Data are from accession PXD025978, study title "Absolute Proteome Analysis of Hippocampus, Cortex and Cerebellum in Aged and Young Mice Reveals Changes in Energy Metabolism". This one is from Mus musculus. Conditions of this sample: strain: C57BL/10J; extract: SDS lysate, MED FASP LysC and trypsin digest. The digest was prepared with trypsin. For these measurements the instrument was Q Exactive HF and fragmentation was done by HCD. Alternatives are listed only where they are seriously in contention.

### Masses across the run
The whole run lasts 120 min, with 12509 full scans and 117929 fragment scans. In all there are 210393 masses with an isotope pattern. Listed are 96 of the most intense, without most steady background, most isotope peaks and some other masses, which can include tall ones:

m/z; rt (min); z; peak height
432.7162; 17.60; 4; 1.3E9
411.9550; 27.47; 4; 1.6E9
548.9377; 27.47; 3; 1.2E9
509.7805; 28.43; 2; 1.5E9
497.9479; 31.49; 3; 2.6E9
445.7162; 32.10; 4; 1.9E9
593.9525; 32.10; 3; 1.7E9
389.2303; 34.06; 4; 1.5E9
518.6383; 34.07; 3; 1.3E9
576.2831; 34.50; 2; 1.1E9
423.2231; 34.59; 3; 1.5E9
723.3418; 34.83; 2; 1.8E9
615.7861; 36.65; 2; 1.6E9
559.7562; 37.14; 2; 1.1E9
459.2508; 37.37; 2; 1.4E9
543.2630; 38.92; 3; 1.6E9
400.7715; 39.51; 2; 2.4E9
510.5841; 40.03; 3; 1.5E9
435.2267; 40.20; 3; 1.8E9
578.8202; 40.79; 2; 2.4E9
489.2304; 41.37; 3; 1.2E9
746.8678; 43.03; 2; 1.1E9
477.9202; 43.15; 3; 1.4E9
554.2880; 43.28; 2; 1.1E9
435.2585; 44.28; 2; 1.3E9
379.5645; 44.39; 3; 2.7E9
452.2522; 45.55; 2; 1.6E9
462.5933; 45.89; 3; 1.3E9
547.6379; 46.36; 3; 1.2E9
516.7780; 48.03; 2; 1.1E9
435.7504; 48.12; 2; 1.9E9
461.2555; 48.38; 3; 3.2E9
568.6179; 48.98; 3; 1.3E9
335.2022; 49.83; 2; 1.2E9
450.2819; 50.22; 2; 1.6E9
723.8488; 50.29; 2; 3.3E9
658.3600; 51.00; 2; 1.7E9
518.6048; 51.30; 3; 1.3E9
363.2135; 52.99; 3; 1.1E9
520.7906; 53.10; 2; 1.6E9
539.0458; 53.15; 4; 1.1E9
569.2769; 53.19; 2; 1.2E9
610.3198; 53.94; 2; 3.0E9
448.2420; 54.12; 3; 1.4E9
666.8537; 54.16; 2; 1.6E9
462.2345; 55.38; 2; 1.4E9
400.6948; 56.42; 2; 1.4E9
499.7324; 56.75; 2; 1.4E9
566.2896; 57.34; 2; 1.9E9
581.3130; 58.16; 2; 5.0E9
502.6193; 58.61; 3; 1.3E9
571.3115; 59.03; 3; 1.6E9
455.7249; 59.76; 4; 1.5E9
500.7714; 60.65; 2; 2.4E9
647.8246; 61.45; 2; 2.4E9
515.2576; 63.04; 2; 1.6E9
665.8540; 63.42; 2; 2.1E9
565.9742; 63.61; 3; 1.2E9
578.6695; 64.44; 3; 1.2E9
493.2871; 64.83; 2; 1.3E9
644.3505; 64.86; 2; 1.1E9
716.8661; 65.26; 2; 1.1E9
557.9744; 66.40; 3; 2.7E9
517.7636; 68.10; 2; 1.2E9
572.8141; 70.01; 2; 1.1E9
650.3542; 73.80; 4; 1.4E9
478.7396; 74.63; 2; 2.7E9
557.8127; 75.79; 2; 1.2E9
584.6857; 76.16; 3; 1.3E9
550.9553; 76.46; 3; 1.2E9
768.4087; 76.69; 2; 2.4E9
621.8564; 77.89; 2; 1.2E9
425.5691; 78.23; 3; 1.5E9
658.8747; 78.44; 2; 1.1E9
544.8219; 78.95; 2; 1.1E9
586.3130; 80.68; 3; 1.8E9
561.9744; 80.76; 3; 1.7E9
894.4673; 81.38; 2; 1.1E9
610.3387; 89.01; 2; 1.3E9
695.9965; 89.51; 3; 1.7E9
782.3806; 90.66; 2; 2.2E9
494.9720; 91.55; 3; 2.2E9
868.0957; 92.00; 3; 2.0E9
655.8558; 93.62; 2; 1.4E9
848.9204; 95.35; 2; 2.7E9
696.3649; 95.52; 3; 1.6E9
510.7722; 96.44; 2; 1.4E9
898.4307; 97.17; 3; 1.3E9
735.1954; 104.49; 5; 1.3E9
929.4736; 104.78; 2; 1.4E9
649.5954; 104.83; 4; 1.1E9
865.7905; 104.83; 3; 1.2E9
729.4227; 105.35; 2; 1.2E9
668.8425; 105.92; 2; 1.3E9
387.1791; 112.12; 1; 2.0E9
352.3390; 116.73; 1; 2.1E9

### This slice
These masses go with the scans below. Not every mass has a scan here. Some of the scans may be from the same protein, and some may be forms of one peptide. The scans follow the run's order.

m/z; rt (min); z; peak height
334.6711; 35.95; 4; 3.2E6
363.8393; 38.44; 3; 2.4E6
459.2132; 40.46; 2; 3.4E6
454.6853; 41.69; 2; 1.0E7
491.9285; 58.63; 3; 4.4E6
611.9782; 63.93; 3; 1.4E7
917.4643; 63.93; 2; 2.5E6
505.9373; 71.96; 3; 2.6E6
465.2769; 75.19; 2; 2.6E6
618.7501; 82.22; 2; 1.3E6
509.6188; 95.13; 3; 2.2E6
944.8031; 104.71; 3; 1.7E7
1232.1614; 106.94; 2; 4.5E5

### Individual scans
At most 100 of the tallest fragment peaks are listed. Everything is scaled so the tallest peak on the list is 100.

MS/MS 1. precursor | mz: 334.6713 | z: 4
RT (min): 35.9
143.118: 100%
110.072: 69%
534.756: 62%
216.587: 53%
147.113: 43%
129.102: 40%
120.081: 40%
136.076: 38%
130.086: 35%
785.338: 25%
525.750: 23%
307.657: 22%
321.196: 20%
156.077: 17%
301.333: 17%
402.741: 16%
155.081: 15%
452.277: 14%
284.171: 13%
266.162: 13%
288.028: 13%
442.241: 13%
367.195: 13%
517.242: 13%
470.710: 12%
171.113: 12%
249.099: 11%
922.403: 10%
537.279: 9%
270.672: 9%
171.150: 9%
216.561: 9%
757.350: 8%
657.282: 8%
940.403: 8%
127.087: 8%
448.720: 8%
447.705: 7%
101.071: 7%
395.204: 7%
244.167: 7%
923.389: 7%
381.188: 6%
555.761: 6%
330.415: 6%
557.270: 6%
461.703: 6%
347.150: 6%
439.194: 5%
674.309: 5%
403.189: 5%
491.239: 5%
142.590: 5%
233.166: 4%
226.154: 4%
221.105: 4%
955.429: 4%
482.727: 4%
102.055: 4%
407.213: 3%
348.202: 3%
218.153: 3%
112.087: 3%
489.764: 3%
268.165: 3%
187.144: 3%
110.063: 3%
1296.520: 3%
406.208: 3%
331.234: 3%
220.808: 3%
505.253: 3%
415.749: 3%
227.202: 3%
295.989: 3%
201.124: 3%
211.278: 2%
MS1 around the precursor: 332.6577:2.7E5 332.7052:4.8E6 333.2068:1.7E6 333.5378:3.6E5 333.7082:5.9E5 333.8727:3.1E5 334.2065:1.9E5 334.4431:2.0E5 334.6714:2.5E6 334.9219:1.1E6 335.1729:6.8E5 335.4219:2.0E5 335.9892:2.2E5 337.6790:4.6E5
Best hit: PGLSCRFYQHK (prob. 0.99)
Source protein: Eukaryotic translation initiation factor 2 subunit 1 (Eif2s1, Q6ZWX6)
Assignments:
* 101.071 = imm(Q)
* 110.072 = imm(H)
* 112.087 = imm(R-NH3)
* 120.081 = imm(F)
* 127.087 = a2
* 129.102 = y1-H2O
* 130.086 = y1-NH3
* 136.076 = imm(Y)
* 142.590 = y2²⁺
* 147.113 = y1
* 155.081 = b2
* 266.162 = y2-H2O
* 268.165 = b3
* 284.171 = y2
* 307.657 = b6²⁺
* 330.415 = prec-NH3⁴⁺
* 347.150 = int(SCR)
* 381.188 = b7²⁺
* 395.204 = y3-NH3
* 439.194 = int(FYQ)
* 482.727 = y7-NH3²⁺
* 491.239 = y7²⁺
* 525.750 = y8-H2O²⁺
* 534.756 = y8²⁺

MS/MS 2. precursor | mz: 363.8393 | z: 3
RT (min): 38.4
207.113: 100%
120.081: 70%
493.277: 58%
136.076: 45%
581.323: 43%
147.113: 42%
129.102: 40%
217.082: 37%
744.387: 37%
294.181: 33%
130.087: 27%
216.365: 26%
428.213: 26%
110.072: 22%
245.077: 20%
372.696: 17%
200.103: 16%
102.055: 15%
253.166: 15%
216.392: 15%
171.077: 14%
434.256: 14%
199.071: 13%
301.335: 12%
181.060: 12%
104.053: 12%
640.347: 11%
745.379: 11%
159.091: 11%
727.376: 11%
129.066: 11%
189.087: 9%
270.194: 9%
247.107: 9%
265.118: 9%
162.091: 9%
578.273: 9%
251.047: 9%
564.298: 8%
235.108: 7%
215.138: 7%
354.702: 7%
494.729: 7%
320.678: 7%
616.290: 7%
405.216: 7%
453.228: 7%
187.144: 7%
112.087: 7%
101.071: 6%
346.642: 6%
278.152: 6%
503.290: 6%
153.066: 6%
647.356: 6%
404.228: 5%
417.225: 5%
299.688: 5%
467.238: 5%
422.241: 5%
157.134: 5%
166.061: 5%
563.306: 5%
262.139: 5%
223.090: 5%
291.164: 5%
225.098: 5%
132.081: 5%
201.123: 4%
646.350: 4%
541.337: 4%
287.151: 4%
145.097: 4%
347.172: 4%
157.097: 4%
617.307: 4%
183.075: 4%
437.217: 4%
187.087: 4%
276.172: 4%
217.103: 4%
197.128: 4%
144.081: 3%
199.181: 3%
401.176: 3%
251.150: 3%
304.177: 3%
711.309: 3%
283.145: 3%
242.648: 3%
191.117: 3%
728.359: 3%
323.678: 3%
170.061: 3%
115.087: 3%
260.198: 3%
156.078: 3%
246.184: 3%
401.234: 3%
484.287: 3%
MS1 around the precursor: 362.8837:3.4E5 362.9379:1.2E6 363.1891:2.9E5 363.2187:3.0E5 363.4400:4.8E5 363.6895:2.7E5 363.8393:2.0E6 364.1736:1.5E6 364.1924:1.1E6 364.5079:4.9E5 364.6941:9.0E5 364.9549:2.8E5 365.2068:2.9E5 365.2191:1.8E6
Best hit: TDEYFRMK (prob. 0.99)
Source protein: TBC1 domain family member 15 (Tbc1d15, Q9CXF4) (or a close relative)
Assignments:
* 102.055 = imm(E)
* 104.053 = imm(M)
* 112.087 = imm(R-NH3)
* 120.081 = imm(F)
* 129.102 = y1-H2O
* 130.087 = y1-NH3
* 136.076 = imm(Y)
* 147.113 = y1
* 189.087 = a2
* 199.071 = b2-H2O
* 217.082 = b2
* 278.152 = y2
* 291.164 = y4²⁺
* 372.696 = y5²⁺
* 417.225 = y3-NH3
* 428.213 = y6-H2O²⁺
* 434.256 = y3
* 437.217 = y6²⁺
* 467.238 = int(YFR)
* 494.729 = y7²⁺
* 564.298 = y4-NH3
* 581.323 = y4
* 744.387 = y5

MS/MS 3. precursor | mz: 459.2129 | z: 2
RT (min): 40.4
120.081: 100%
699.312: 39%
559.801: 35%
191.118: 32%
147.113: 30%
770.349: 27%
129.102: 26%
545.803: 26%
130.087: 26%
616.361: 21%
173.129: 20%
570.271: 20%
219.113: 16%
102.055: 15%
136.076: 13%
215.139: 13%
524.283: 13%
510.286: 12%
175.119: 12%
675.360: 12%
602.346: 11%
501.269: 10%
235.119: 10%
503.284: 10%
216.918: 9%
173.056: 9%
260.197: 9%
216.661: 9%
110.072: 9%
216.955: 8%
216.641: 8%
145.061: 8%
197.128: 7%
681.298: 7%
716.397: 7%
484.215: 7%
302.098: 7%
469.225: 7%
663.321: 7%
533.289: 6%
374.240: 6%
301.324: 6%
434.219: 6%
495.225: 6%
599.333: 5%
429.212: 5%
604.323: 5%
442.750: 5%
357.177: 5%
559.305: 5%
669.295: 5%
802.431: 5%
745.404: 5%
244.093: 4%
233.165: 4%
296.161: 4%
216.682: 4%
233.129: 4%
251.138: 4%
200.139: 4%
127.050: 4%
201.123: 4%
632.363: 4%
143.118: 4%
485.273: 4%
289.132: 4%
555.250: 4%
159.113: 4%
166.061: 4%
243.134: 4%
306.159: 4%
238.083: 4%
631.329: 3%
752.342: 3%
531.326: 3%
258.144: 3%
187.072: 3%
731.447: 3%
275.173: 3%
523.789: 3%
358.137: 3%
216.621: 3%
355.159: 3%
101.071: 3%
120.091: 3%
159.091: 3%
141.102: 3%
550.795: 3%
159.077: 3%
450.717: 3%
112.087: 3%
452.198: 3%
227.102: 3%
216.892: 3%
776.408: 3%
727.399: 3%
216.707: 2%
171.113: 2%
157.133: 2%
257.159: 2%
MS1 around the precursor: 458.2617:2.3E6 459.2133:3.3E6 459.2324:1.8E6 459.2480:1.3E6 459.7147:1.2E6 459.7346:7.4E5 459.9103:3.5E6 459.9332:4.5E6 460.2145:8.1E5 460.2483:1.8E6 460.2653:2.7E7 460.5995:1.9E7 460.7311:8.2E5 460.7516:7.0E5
Best hit: FAETYMR (prob. 0.99)
Source protein: SLIT and NTRK-like protein 5 (Slitrk5, Q810B7)
Assignments:
* 102.055 = imm(E)
* 112.087 = imm(R-NH3)
* 120.081 = imm(F)
* 136.076 = imm(Y)
* 175.119 = y1
* 191.118 = a2
* 219.113 = b2
* 289.132 = y2-NH3
* 306.159 = y2
* 452.198 = y3-NH3
* 469.225 = y3
* 570.271 = y4
* 681.298 = y5-H2O
* 699.312 = y5
* 752.342 = y6-H2O
* 770.349 = y6

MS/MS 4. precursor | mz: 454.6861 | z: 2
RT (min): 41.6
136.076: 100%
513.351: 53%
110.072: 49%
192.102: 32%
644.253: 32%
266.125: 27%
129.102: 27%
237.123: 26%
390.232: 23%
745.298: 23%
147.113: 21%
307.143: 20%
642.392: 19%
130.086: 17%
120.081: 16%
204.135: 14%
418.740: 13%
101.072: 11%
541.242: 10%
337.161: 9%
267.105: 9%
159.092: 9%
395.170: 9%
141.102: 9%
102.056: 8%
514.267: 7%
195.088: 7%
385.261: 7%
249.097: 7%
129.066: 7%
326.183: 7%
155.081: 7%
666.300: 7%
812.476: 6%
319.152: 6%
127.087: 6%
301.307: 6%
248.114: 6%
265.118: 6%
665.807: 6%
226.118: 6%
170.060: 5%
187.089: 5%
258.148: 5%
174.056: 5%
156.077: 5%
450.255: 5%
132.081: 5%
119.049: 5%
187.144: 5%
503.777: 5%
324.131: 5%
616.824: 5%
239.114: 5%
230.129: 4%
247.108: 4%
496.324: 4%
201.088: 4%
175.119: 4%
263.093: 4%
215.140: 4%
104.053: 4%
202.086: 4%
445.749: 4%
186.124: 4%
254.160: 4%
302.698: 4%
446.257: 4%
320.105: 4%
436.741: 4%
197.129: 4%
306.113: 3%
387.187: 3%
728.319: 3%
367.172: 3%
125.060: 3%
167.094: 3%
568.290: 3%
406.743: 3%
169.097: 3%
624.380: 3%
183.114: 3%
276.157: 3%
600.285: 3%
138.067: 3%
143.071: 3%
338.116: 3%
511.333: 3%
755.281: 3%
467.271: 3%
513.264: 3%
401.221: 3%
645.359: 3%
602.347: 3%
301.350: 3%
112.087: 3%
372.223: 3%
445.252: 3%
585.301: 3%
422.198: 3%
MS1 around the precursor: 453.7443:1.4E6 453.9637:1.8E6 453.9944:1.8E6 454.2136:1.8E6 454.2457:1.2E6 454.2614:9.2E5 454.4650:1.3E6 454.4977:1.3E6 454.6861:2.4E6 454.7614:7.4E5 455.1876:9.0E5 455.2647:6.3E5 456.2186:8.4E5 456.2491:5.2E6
Best hit: YTCSFCGK (prob. 0.99)
Source protein: Large ribosomal subunit protein eL43 (Rpl37a, P61514)
Assignments:
* 120.081 = imm(F)
* 129.102 = y1-H2O
* 130.086 = y1-NH3
* 136.076 = imm(Y)
* 147.113 = y1
* 186.124 = y2-H2O
* 204.135 = y2
* 237.123 = a2
* 247.108 = b2-H2O
* 265.118 = b2
* 307.143 = y3
* 320.105 = int(CSF-H2O)
* 338.116 = int(CSF)
* 541.242 = y5
* 644.253 = y6
* 745.298 = y7

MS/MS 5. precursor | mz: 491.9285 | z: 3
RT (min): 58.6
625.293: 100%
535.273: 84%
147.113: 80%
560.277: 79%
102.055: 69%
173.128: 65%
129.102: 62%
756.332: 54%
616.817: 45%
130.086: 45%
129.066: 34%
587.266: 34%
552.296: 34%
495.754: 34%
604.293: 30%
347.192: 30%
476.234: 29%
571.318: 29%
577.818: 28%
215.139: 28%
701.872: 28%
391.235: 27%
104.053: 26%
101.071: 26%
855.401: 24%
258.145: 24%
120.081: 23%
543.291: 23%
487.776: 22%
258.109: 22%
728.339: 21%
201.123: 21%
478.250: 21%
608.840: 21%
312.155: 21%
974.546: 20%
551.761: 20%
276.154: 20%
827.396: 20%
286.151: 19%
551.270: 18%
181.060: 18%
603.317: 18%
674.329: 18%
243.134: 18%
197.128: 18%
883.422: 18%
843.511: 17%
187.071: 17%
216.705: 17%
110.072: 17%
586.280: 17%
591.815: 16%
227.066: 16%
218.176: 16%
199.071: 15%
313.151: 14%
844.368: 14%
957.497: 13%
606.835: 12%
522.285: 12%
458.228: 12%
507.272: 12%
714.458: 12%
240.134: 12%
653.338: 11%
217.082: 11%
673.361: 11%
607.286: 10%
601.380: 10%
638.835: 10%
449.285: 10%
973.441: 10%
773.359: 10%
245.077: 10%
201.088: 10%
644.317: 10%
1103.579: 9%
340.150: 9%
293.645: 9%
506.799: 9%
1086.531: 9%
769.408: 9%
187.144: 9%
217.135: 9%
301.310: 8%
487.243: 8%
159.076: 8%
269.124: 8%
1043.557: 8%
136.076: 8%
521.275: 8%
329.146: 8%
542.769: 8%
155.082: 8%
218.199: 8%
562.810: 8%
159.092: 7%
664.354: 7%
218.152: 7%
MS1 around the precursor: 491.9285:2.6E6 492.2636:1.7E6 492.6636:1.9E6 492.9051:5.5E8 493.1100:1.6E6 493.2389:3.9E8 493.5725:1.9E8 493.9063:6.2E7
Best hit: AGEIEMELQRGIK (prob. 0.99)
Source protein: Alanine aminotransferase 2 (Gpt2, Q8BGT5)
Assignments:
* 101.071 = a2
* 102.055 = imm(E)
* 104.053 = imm(M)
* 129.066 = b2
* 129.102 = y1-H2O
* 130.086 = y1-NH3
* 147.113 = y1
* 258.109 = b3
* 487.776 = y8²⁺
* 543.291 = y9-H2O²⁺
* 552.296 = y9²⁺
* 601.380 = y5
* 608.840 = y10²⁺
* 664.354 = y11-H2O²⁺
* 673.361 = y11²⁺
* 701.872 = y12²⁺
* 714.458 = y6
* 843.511 = y7
* 974.546 = y8
* 1103.579 = y9

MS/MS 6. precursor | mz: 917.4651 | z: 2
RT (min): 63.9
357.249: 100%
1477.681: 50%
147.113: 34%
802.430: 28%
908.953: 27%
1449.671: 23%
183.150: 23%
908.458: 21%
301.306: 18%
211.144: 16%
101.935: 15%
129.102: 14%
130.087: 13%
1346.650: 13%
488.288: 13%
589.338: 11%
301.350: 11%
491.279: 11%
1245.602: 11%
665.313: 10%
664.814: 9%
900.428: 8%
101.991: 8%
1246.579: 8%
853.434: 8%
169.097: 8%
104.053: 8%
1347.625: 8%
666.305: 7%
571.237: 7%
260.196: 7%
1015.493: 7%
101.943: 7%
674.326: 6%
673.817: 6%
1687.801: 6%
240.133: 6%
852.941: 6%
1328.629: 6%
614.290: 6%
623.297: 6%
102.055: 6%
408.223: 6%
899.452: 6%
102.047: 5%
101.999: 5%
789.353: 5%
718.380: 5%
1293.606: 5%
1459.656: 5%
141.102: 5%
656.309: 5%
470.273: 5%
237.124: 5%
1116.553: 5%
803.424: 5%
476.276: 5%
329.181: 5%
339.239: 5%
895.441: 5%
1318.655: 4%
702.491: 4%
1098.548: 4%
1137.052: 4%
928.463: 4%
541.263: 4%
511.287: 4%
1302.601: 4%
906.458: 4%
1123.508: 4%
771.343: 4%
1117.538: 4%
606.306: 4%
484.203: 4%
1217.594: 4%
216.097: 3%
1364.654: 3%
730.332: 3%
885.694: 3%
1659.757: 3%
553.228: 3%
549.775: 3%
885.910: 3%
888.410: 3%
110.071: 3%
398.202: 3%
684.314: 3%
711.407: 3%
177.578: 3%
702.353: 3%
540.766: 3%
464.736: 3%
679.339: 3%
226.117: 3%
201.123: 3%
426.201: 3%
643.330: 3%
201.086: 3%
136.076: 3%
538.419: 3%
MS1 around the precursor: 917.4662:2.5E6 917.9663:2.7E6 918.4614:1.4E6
Best hit: EALRAGLNCSTETMPIK (prob. 0.99)
Source protein: Eukaryotic translation initiation factor 2 subunit 1 (Eif2s1, Q6ZWX6)
Assignments:
* 102.055 = a1
* 104.053 = imm(M)
* 129.102 = y1-H2O
* 130.087 = y1-NH3
* 147.113 = y1
* 183.150 = int(PI-CO)
* 201.086 = b2
* 211.144 = int(PI)
* 260.196 = y2
* 339.239 = y3-H2O
* 357.249 = y3
* 464.736 = b9²⁺
* 470.273 = b4
* 488.288 = y4
* 549.775 = b11-H2O²⁺
* 589.338 = y5
* 614.290 = b12-H2O²⁺
* 623.297 = b12²⁺
* 664.814 = b13-H2O²⁺
* 665.313 = b13-NH3²⁺
* 673.817 = b13²⁺
* 674.326 = y13-NH3²⁺
* 711.407 = b7
* 718.380 = y6
* 730.332 = b14-H2O²⁺
* 852.941 = y16²⁺
* 906.458 = y8
* 908.458 = prec-H2O²⁺
* 908.953 = prec-NH3²⁺
* 928.463 = b9
* 1015.493 = b10
* 1098.548 = b11-H2O
* 1116.553 = b11
* 1123.508 = y10
* 1217.594 = a12
* 1245.602 = b12
* 1293.606 = y12
* 1328.629 = b13-H2O
* 1346.650 = b13
* 1347.625 = y13-NH3
* 1364.654 = y13
* 1449.671 = a14
* 1459.656 = b14-H2O
* 1477.681 = b14
* 1687.801 = b16

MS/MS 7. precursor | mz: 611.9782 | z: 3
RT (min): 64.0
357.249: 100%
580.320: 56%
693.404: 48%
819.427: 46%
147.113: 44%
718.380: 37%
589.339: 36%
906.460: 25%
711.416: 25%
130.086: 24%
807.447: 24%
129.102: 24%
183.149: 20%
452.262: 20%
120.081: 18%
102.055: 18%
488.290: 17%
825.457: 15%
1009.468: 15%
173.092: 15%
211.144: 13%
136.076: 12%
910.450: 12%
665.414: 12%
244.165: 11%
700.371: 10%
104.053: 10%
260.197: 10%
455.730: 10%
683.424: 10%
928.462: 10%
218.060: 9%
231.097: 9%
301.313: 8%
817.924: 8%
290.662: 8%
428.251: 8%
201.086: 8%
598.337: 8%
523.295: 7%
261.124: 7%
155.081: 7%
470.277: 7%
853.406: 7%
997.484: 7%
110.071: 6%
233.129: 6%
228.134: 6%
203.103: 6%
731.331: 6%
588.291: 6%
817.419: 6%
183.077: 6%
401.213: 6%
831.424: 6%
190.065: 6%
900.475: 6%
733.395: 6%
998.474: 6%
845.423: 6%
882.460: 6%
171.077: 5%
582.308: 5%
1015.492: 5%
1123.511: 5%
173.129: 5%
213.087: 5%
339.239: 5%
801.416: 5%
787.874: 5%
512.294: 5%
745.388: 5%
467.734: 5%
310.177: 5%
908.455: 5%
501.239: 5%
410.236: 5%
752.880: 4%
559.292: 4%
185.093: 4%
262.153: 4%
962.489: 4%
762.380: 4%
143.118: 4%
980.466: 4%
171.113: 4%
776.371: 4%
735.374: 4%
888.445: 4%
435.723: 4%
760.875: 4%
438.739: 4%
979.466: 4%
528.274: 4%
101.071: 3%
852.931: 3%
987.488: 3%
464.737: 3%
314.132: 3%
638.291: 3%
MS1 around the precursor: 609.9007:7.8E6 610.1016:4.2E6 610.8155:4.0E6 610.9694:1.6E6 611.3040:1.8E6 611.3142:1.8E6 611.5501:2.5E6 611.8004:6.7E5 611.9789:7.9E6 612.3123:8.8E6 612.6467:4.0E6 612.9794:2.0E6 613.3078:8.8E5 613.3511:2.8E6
The same neutral mass as scan 6, at another charge and at about the same time. Shared peaks include scan 6's y2, y3, y4, y5, y6, y8, y10 and y16²⁺.
Best hit: EALRAGLNCSTETMPIK (prob. 0.99)
Source protein: Eukaryotic translation initiation factor 2 subunit 1 (Eif2s1, Q6ZWX6)
Assignments:
* 102.055 = a1
* 104.053 = imm(M)
* 129.102 = y1-H2O
* 130.086 = y1-NH3
* 143.118 = int(GL-CO)
* 147.113 = y1
* 171.113 = int(GL)
* 173.092 = a2
* 183.077 = b2-H2O
* 183.149 = int(PI-CO)
* 190.065 = int(NC-CO)
* 201.086 = b2
* 203.103 = int(TE-CO)
* 211.144 = int(PI)
* 213.087 = int(TE-H2O)
* 218.060 = int(NC)
* 228.134 = int(LN)
* 231.097 = int(TE)
* 260.197 = y2
* 262.153 = b5-H2O²⁺
* 290.662 = b6-H2O²⁺
* 339.239 = y3-H2O
* 357.249 = y3
* 401.213 = y7-H2O²⁺
* 452.262 = b4-H2O
* 455.730 = b9-H2O²⁺
* 464.737 = b9²⁺
* 470.277 = b4
* 488.290 = y4
* 523.295 = b5-H2O
* 580.320 = b6-H2O
* 589.339 = y5
* 598.337 = b6
* 683.424 = a7
* 693.404 = b7-H2O
* 700.371 = y6-H2O
* 711.416 = b7
* 718.380 = y6
* 760.875 = y14²⁺
* 787.874 = b15²⁺
* 801.416 = y7-H2O
* 807.447 = b8-H2O
* 817.419 = y15²⁺
* 817.924 = y15²⁺ M+1
* 819.427 = y7
* 825.457 = b8
* 852.931 = y16²⁺
* 888.445 = y8-H2O
* 900.475 = a9
* 906.460 = y8
* 910.450 = b9-H2O
* 928.462 = b9
* 997.484 = b10-H2O
* 998.474 = b10-NH3
* 1009.468 = y9
* 1015.492 = b10
* 1123.511 = y10

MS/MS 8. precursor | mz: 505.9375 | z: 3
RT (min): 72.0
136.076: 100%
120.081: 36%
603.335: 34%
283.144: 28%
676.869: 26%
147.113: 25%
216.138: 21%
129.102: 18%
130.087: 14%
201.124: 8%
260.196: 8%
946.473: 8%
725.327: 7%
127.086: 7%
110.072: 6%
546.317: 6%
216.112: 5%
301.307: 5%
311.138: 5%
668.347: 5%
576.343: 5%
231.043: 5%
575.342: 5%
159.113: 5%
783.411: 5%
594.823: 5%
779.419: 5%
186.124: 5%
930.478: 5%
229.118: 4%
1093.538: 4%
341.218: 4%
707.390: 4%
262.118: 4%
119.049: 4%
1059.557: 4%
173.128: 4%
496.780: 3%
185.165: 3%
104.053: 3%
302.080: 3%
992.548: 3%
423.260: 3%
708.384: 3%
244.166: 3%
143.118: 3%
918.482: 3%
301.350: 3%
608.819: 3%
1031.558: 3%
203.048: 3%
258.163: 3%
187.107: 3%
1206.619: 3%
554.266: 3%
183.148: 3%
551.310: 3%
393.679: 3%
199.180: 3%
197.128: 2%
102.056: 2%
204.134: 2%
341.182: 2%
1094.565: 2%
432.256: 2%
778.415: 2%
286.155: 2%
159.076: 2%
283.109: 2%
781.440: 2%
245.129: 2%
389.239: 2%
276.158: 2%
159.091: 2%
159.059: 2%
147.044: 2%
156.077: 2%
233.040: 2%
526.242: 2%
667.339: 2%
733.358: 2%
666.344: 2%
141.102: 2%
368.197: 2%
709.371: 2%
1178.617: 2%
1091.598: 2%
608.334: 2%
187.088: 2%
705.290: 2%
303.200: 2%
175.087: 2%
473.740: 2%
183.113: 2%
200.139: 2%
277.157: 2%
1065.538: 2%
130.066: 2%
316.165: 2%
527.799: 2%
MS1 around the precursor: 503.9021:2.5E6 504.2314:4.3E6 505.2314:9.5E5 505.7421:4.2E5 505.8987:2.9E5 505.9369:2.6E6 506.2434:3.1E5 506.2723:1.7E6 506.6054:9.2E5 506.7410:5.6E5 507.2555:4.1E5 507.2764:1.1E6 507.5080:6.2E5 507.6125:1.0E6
Best hit: YFNVERVGQYLK (prob. 0.99)
Source protein: Anaphase-promoting complex subunit 4 (Anapc4, Q91W96)
Assignments:
* 102.056 = imm(E)
* 120.081 = imm(F)
* 129.102 = y1-H2O
* 130.087 = y1-NH3
* 136.076 = imm(Y)
* 147.113 = y1
* 201.124 = int(VE-CO)
* 229.118 = int(VE)
* 260.196 = y2
* 262.118 = int(FN)
* 276.158 = y4²⁺
* 283.144 = a2
* 311.138 = b2
* 423.260 = y3
* 432.256 = y7²⁺
* 496.780 = y8²⁺
* 546.317 = y9²⁺
* 551.310 = y4
* 594.823 = y10-NH3²⁺
* 603.335 = y10²⁺
* 608.334 = y5
* 668.347 = y11-NH3²⁺
* 676.869 = y11²⁺
* 992.548 = y8
* 1065.538 = a9
* 1093.538 = b9

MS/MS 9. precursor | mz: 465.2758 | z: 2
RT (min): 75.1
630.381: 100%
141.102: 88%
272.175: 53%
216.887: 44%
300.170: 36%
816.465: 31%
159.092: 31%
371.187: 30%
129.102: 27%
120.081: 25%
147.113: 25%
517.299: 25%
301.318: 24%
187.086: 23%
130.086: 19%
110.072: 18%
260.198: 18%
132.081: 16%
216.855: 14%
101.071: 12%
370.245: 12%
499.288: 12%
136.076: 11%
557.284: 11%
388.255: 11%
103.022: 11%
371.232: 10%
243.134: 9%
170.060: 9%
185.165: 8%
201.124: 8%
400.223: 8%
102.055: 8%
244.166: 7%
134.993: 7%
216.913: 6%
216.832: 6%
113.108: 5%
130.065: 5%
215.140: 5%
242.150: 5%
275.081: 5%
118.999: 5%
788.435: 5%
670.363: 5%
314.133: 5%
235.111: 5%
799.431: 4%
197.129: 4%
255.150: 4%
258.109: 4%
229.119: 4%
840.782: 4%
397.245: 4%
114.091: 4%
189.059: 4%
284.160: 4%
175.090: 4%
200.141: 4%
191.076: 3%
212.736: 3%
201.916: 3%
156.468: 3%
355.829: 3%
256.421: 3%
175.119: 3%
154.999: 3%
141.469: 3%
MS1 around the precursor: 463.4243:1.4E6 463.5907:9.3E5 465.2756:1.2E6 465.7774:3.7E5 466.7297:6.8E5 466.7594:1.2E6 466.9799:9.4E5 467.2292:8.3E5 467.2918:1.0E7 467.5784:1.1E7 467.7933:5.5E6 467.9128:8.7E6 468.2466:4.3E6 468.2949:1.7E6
Best hit: LWIEQLK (prob. 0.99)
Source protein: SLIT and NTRK-like protein 5 (Slitrk5, Q810B7)
Assignments:
* 101.071 = imm(Q)
* 102.055 = imm(E)
* 129.102 = y1-H2O
* 130.086 = y1-NH3
* 147.113 = y1
* 159.092 = imm(W)
* 215.140 = int(IE-CO)
* 242.150 = int(QL)
* 243.134 = int(IE)
* 258.109 = int(EQ)
* 260.198 = y2
* 272.175 = a2
* 300.170 = b2
* 370.245 = y3-H2O
* 371.232 = y3-NH3
* 388.255 = y3
* 400.223 = y6-NH3²⁺
* 499.288 = y4-H2O
* 517.299 = y4
* 630.381 = y5
* 670.363 = b5
* 799.431 = y6-NH3
* 816.465 = y6

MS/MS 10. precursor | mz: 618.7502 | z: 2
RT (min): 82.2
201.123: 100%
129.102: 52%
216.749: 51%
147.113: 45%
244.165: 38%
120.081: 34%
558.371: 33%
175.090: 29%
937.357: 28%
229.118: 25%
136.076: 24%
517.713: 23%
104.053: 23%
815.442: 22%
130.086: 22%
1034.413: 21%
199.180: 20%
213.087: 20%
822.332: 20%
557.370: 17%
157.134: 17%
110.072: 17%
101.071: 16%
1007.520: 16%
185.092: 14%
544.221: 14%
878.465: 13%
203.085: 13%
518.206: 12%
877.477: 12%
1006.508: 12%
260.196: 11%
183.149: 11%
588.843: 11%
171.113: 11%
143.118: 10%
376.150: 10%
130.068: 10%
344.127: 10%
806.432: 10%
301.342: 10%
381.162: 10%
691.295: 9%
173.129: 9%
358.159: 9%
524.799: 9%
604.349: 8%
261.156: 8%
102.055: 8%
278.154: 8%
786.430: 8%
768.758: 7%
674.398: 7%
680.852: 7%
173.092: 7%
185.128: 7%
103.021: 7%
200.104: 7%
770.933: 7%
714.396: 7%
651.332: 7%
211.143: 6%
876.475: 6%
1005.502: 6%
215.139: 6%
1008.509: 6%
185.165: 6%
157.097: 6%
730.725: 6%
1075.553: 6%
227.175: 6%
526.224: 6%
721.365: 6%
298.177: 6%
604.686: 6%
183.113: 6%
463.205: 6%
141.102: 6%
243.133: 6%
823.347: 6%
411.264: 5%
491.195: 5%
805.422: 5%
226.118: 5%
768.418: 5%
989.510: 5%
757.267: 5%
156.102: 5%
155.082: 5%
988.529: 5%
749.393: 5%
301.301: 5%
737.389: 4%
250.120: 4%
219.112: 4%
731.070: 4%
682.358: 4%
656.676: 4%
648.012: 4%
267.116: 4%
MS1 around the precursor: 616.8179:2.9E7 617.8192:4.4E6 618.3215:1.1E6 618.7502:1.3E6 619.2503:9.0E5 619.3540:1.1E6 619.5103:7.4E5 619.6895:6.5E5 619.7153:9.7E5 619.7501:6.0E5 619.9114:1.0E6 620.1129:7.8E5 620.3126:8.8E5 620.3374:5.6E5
Best hit: MAPDMFYCMK (prob. 0.99)
Source protein: Alanine aminotransferase 2 (Gpt2, Q8BGT5)
Assignments:
* 104.053 = imm(M)
* 120.081 = imm(F)
* 129.102 = y1-H2O
* 130.086 = y1-NH3
* 136.076 = imm(Y)
* 147.113 = y1
* 175.090 = a2
* 203.085 = b2
* 278.154 = y2
* 344.127 = int(PDM)
* 381.162 = y3
* 491.195 = int(PDMF)
* 517.713 = y8²⁺
* 544.221 = y4
* 691.295 = y5
* 757.267 = int(PDMFYC)
* 822.332 = y6
* 937.357 = y7
* 1034.413 = y8

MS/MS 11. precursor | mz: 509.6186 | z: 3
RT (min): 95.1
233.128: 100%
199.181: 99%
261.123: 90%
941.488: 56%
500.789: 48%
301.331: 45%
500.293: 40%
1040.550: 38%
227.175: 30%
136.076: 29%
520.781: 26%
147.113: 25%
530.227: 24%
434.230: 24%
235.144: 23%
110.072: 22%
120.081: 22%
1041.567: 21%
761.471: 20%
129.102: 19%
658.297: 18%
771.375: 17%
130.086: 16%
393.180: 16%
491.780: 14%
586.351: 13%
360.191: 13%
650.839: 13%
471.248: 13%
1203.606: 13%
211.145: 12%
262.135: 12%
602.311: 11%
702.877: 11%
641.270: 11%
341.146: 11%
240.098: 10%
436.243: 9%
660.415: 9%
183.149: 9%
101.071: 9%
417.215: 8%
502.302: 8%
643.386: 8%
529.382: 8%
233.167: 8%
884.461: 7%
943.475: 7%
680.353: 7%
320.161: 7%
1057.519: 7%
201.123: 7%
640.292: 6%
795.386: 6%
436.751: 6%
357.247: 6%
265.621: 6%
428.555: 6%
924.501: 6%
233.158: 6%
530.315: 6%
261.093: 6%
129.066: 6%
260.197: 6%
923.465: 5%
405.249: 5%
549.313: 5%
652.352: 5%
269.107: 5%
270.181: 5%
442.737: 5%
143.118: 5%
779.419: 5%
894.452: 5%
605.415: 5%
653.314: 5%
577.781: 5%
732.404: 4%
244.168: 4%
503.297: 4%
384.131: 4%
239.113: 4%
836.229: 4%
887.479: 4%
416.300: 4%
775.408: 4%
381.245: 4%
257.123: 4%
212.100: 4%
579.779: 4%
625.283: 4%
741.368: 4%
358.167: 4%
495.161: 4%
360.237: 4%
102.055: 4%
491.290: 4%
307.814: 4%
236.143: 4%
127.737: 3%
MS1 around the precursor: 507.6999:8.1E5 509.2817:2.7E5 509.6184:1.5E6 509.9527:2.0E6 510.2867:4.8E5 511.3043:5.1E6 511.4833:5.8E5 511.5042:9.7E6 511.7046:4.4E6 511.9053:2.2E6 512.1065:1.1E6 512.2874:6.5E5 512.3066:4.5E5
Best hit: LLPYVGLLQHMDK (prob. 0.99)
Source protein: SLIT and NTRK-like protein 5 (Slitrk5, Q810B7)
Assignments:
* 101.071 = imm(Q)
* 110.072 = imm(H)
* 129.102 = y1-H2O
* 130.086 = y1-NH3
* 136.076 = imm(Y)
* 147.113 = y1
* 199.181 = a2
* 227.175 = b2
* 262.135 = y2
* 265.621 = y4²⁺
* 270.181 = int(VGL)
* 320.161 = int(YVG)
* 360.191 = int(PYV)
* 384.131 = int(HMD)
* 393.180 = y3
* 417.215 = int(PYVG)
* 434.230 = y7-NH3²⁺
* 442.737 = y7²⁺
* 471.248 = y8²⁺
* 520.781 = y9²⁺
* 586.351 = b5
* 602.311 = y10²⁺
* 640.292 = y5-H2O
* 641.270 = y5-NH3
* 643.386 = b6
* 650.839 = y11²⁺
* 658.297 = y5
* 771.375 = y6
* 884.461 = y7
* 923.465 = y8-H2O
* 941.488 = y8
* 1040.550 = y9
* 1203.606 = y10

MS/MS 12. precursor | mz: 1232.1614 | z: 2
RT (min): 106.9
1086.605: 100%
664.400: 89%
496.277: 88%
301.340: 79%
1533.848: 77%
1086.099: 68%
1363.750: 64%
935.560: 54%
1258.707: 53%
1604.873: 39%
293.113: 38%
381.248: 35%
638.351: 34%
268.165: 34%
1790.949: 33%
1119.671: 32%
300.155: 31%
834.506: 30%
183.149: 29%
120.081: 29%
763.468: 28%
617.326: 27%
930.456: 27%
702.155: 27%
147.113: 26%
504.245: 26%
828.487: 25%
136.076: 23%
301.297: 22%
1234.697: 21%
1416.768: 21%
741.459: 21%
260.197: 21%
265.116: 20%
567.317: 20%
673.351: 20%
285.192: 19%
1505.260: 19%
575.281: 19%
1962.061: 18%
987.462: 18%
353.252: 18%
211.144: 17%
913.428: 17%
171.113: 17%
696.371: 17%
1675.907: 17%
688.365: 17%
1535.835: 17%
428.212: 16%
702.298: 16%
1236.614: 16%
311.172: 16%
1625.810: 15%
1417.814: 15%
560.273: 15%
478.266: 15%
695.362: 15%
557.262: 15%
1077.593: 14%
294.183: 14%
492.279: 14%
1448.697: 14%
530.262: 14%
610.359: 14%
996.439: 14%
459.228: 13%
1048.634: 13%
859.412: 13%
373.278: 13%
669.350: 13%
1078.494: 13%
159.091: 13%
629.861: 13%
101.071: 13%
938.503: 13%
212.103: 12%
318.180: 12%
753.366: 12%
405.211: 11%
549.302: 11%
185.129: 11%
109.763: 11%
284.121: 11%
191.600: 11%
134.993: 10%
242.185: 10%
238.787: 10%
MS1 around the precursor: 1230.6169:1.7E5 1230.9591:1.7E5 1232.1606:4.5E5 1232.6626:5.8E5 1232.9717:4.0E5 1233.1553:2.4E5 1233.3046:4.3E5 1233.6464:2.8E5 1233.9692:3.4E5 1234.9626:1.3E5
Best hit: YEPLGLDAAGIEDAITAVGSFILK (prob. 0.90)
Source protein: Anaphase-promoting complex subunit 4 (Anapc4, Q91W96)
Assignments:
* 120.081 = imm(F)
* 136.076 = imm(Y)
* 147.113 = y1
* 242.185 = y2-H2O
* 260.197 = y2
* 265.116 = a2
* 268.165 = int(PLG)
* 293.113 = b2
* 373.278 = y3
* 381.248 = int(PLGL)
* 405.211 = int(GSFI)
* 496.277 = int(PLGLD)
* 560.273 = b5
* 664.400 = y6
* 673.351 = b6
* 763.468 = y7
* 834.506 = y8
* 859.412 = b8
* 930.456 = b9
* 935.560 = y9
* 987.462 = b10
* 1048.634 = y10
* 1077.593 = y22-NH3²⁺
* 1086.099 = y22²⁺
* 1086.605 = y22²⁺ M+1
* 1119.671 = y11
* 1234.697 = y12
* 1363.750 = y13
* 1533.848 = y15
* 1604.873 = y16
* 1675.907 = y17
* 1790.949 = y18
Apparently also in the isolation window: LADFGLAIEVEGEQQAWFGFAGTPGYLSPEVLRK, charge 3, m/z 1232.64; its peaks: b2 185.129, b3 300.155, b5 504.245, b6 617.326, b7 688.365, y6 741.459, y7 828.487, y11 1258.707

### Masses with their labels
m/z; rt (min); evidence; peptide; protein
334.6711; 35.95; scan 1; PGLSCRFYQHK; Eif2s1
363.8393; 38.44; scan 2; TDEYFRMK; Tbc1d15 (or a close relative)
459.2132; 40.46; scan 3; FAETYMR; Slitrk5
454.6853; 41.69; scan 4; YTCSFCGK; Rpl37a
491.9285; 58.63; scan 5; AGEIEMELQRGIK; Gpt2
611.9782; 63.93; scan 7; EALRAGLNCSTETMPIK; Eif2s1
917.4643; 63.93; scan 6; EALRAGLNCSTETMPIK; Eif2s1
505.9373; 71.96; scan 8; YFNVERVGQYLK; Anapc4
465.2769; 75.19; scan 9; LWIEQLK; Slitrk5
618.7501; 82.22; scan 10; MAPDMFYCMK; Gpt2
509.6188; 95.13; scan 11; LLPYVGLLQHMDK; Slitrk5
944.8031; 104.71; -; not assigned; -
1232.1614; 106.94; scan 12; YEPLGLDAAGIEDAITAVGSFILK; Anapc4

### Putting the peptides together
- Scans 1, 6 and 7: 2 peptides of Eukaryotic translation initiation factor 2 subunit 1 (Eif2s1, Q6ZWX6). These scans cover residues 2-12 and 210-226 of its 315 residues.
- Scans 3, 9 and 11: 3 peptides of SLIT and NTRK-like protein 5 (Slitrk5, Q810B7). These scans cover residues 214-226, 576-582 and 598-604 of its 957 residues.
- Scans 5 and 10: 2 peptides of Alanine aminotransferase 2 (Gpt2, Q8BGT5). These scans cover residues 72-84 and 459-468 of its 522 residues.
- Scans 8 and 12: 2 peptides of Anaphase-promoting complex subunit 4 (Anapc4, Q91W96). These scans cover residues 376-399 and 469-480 of its 807 residues.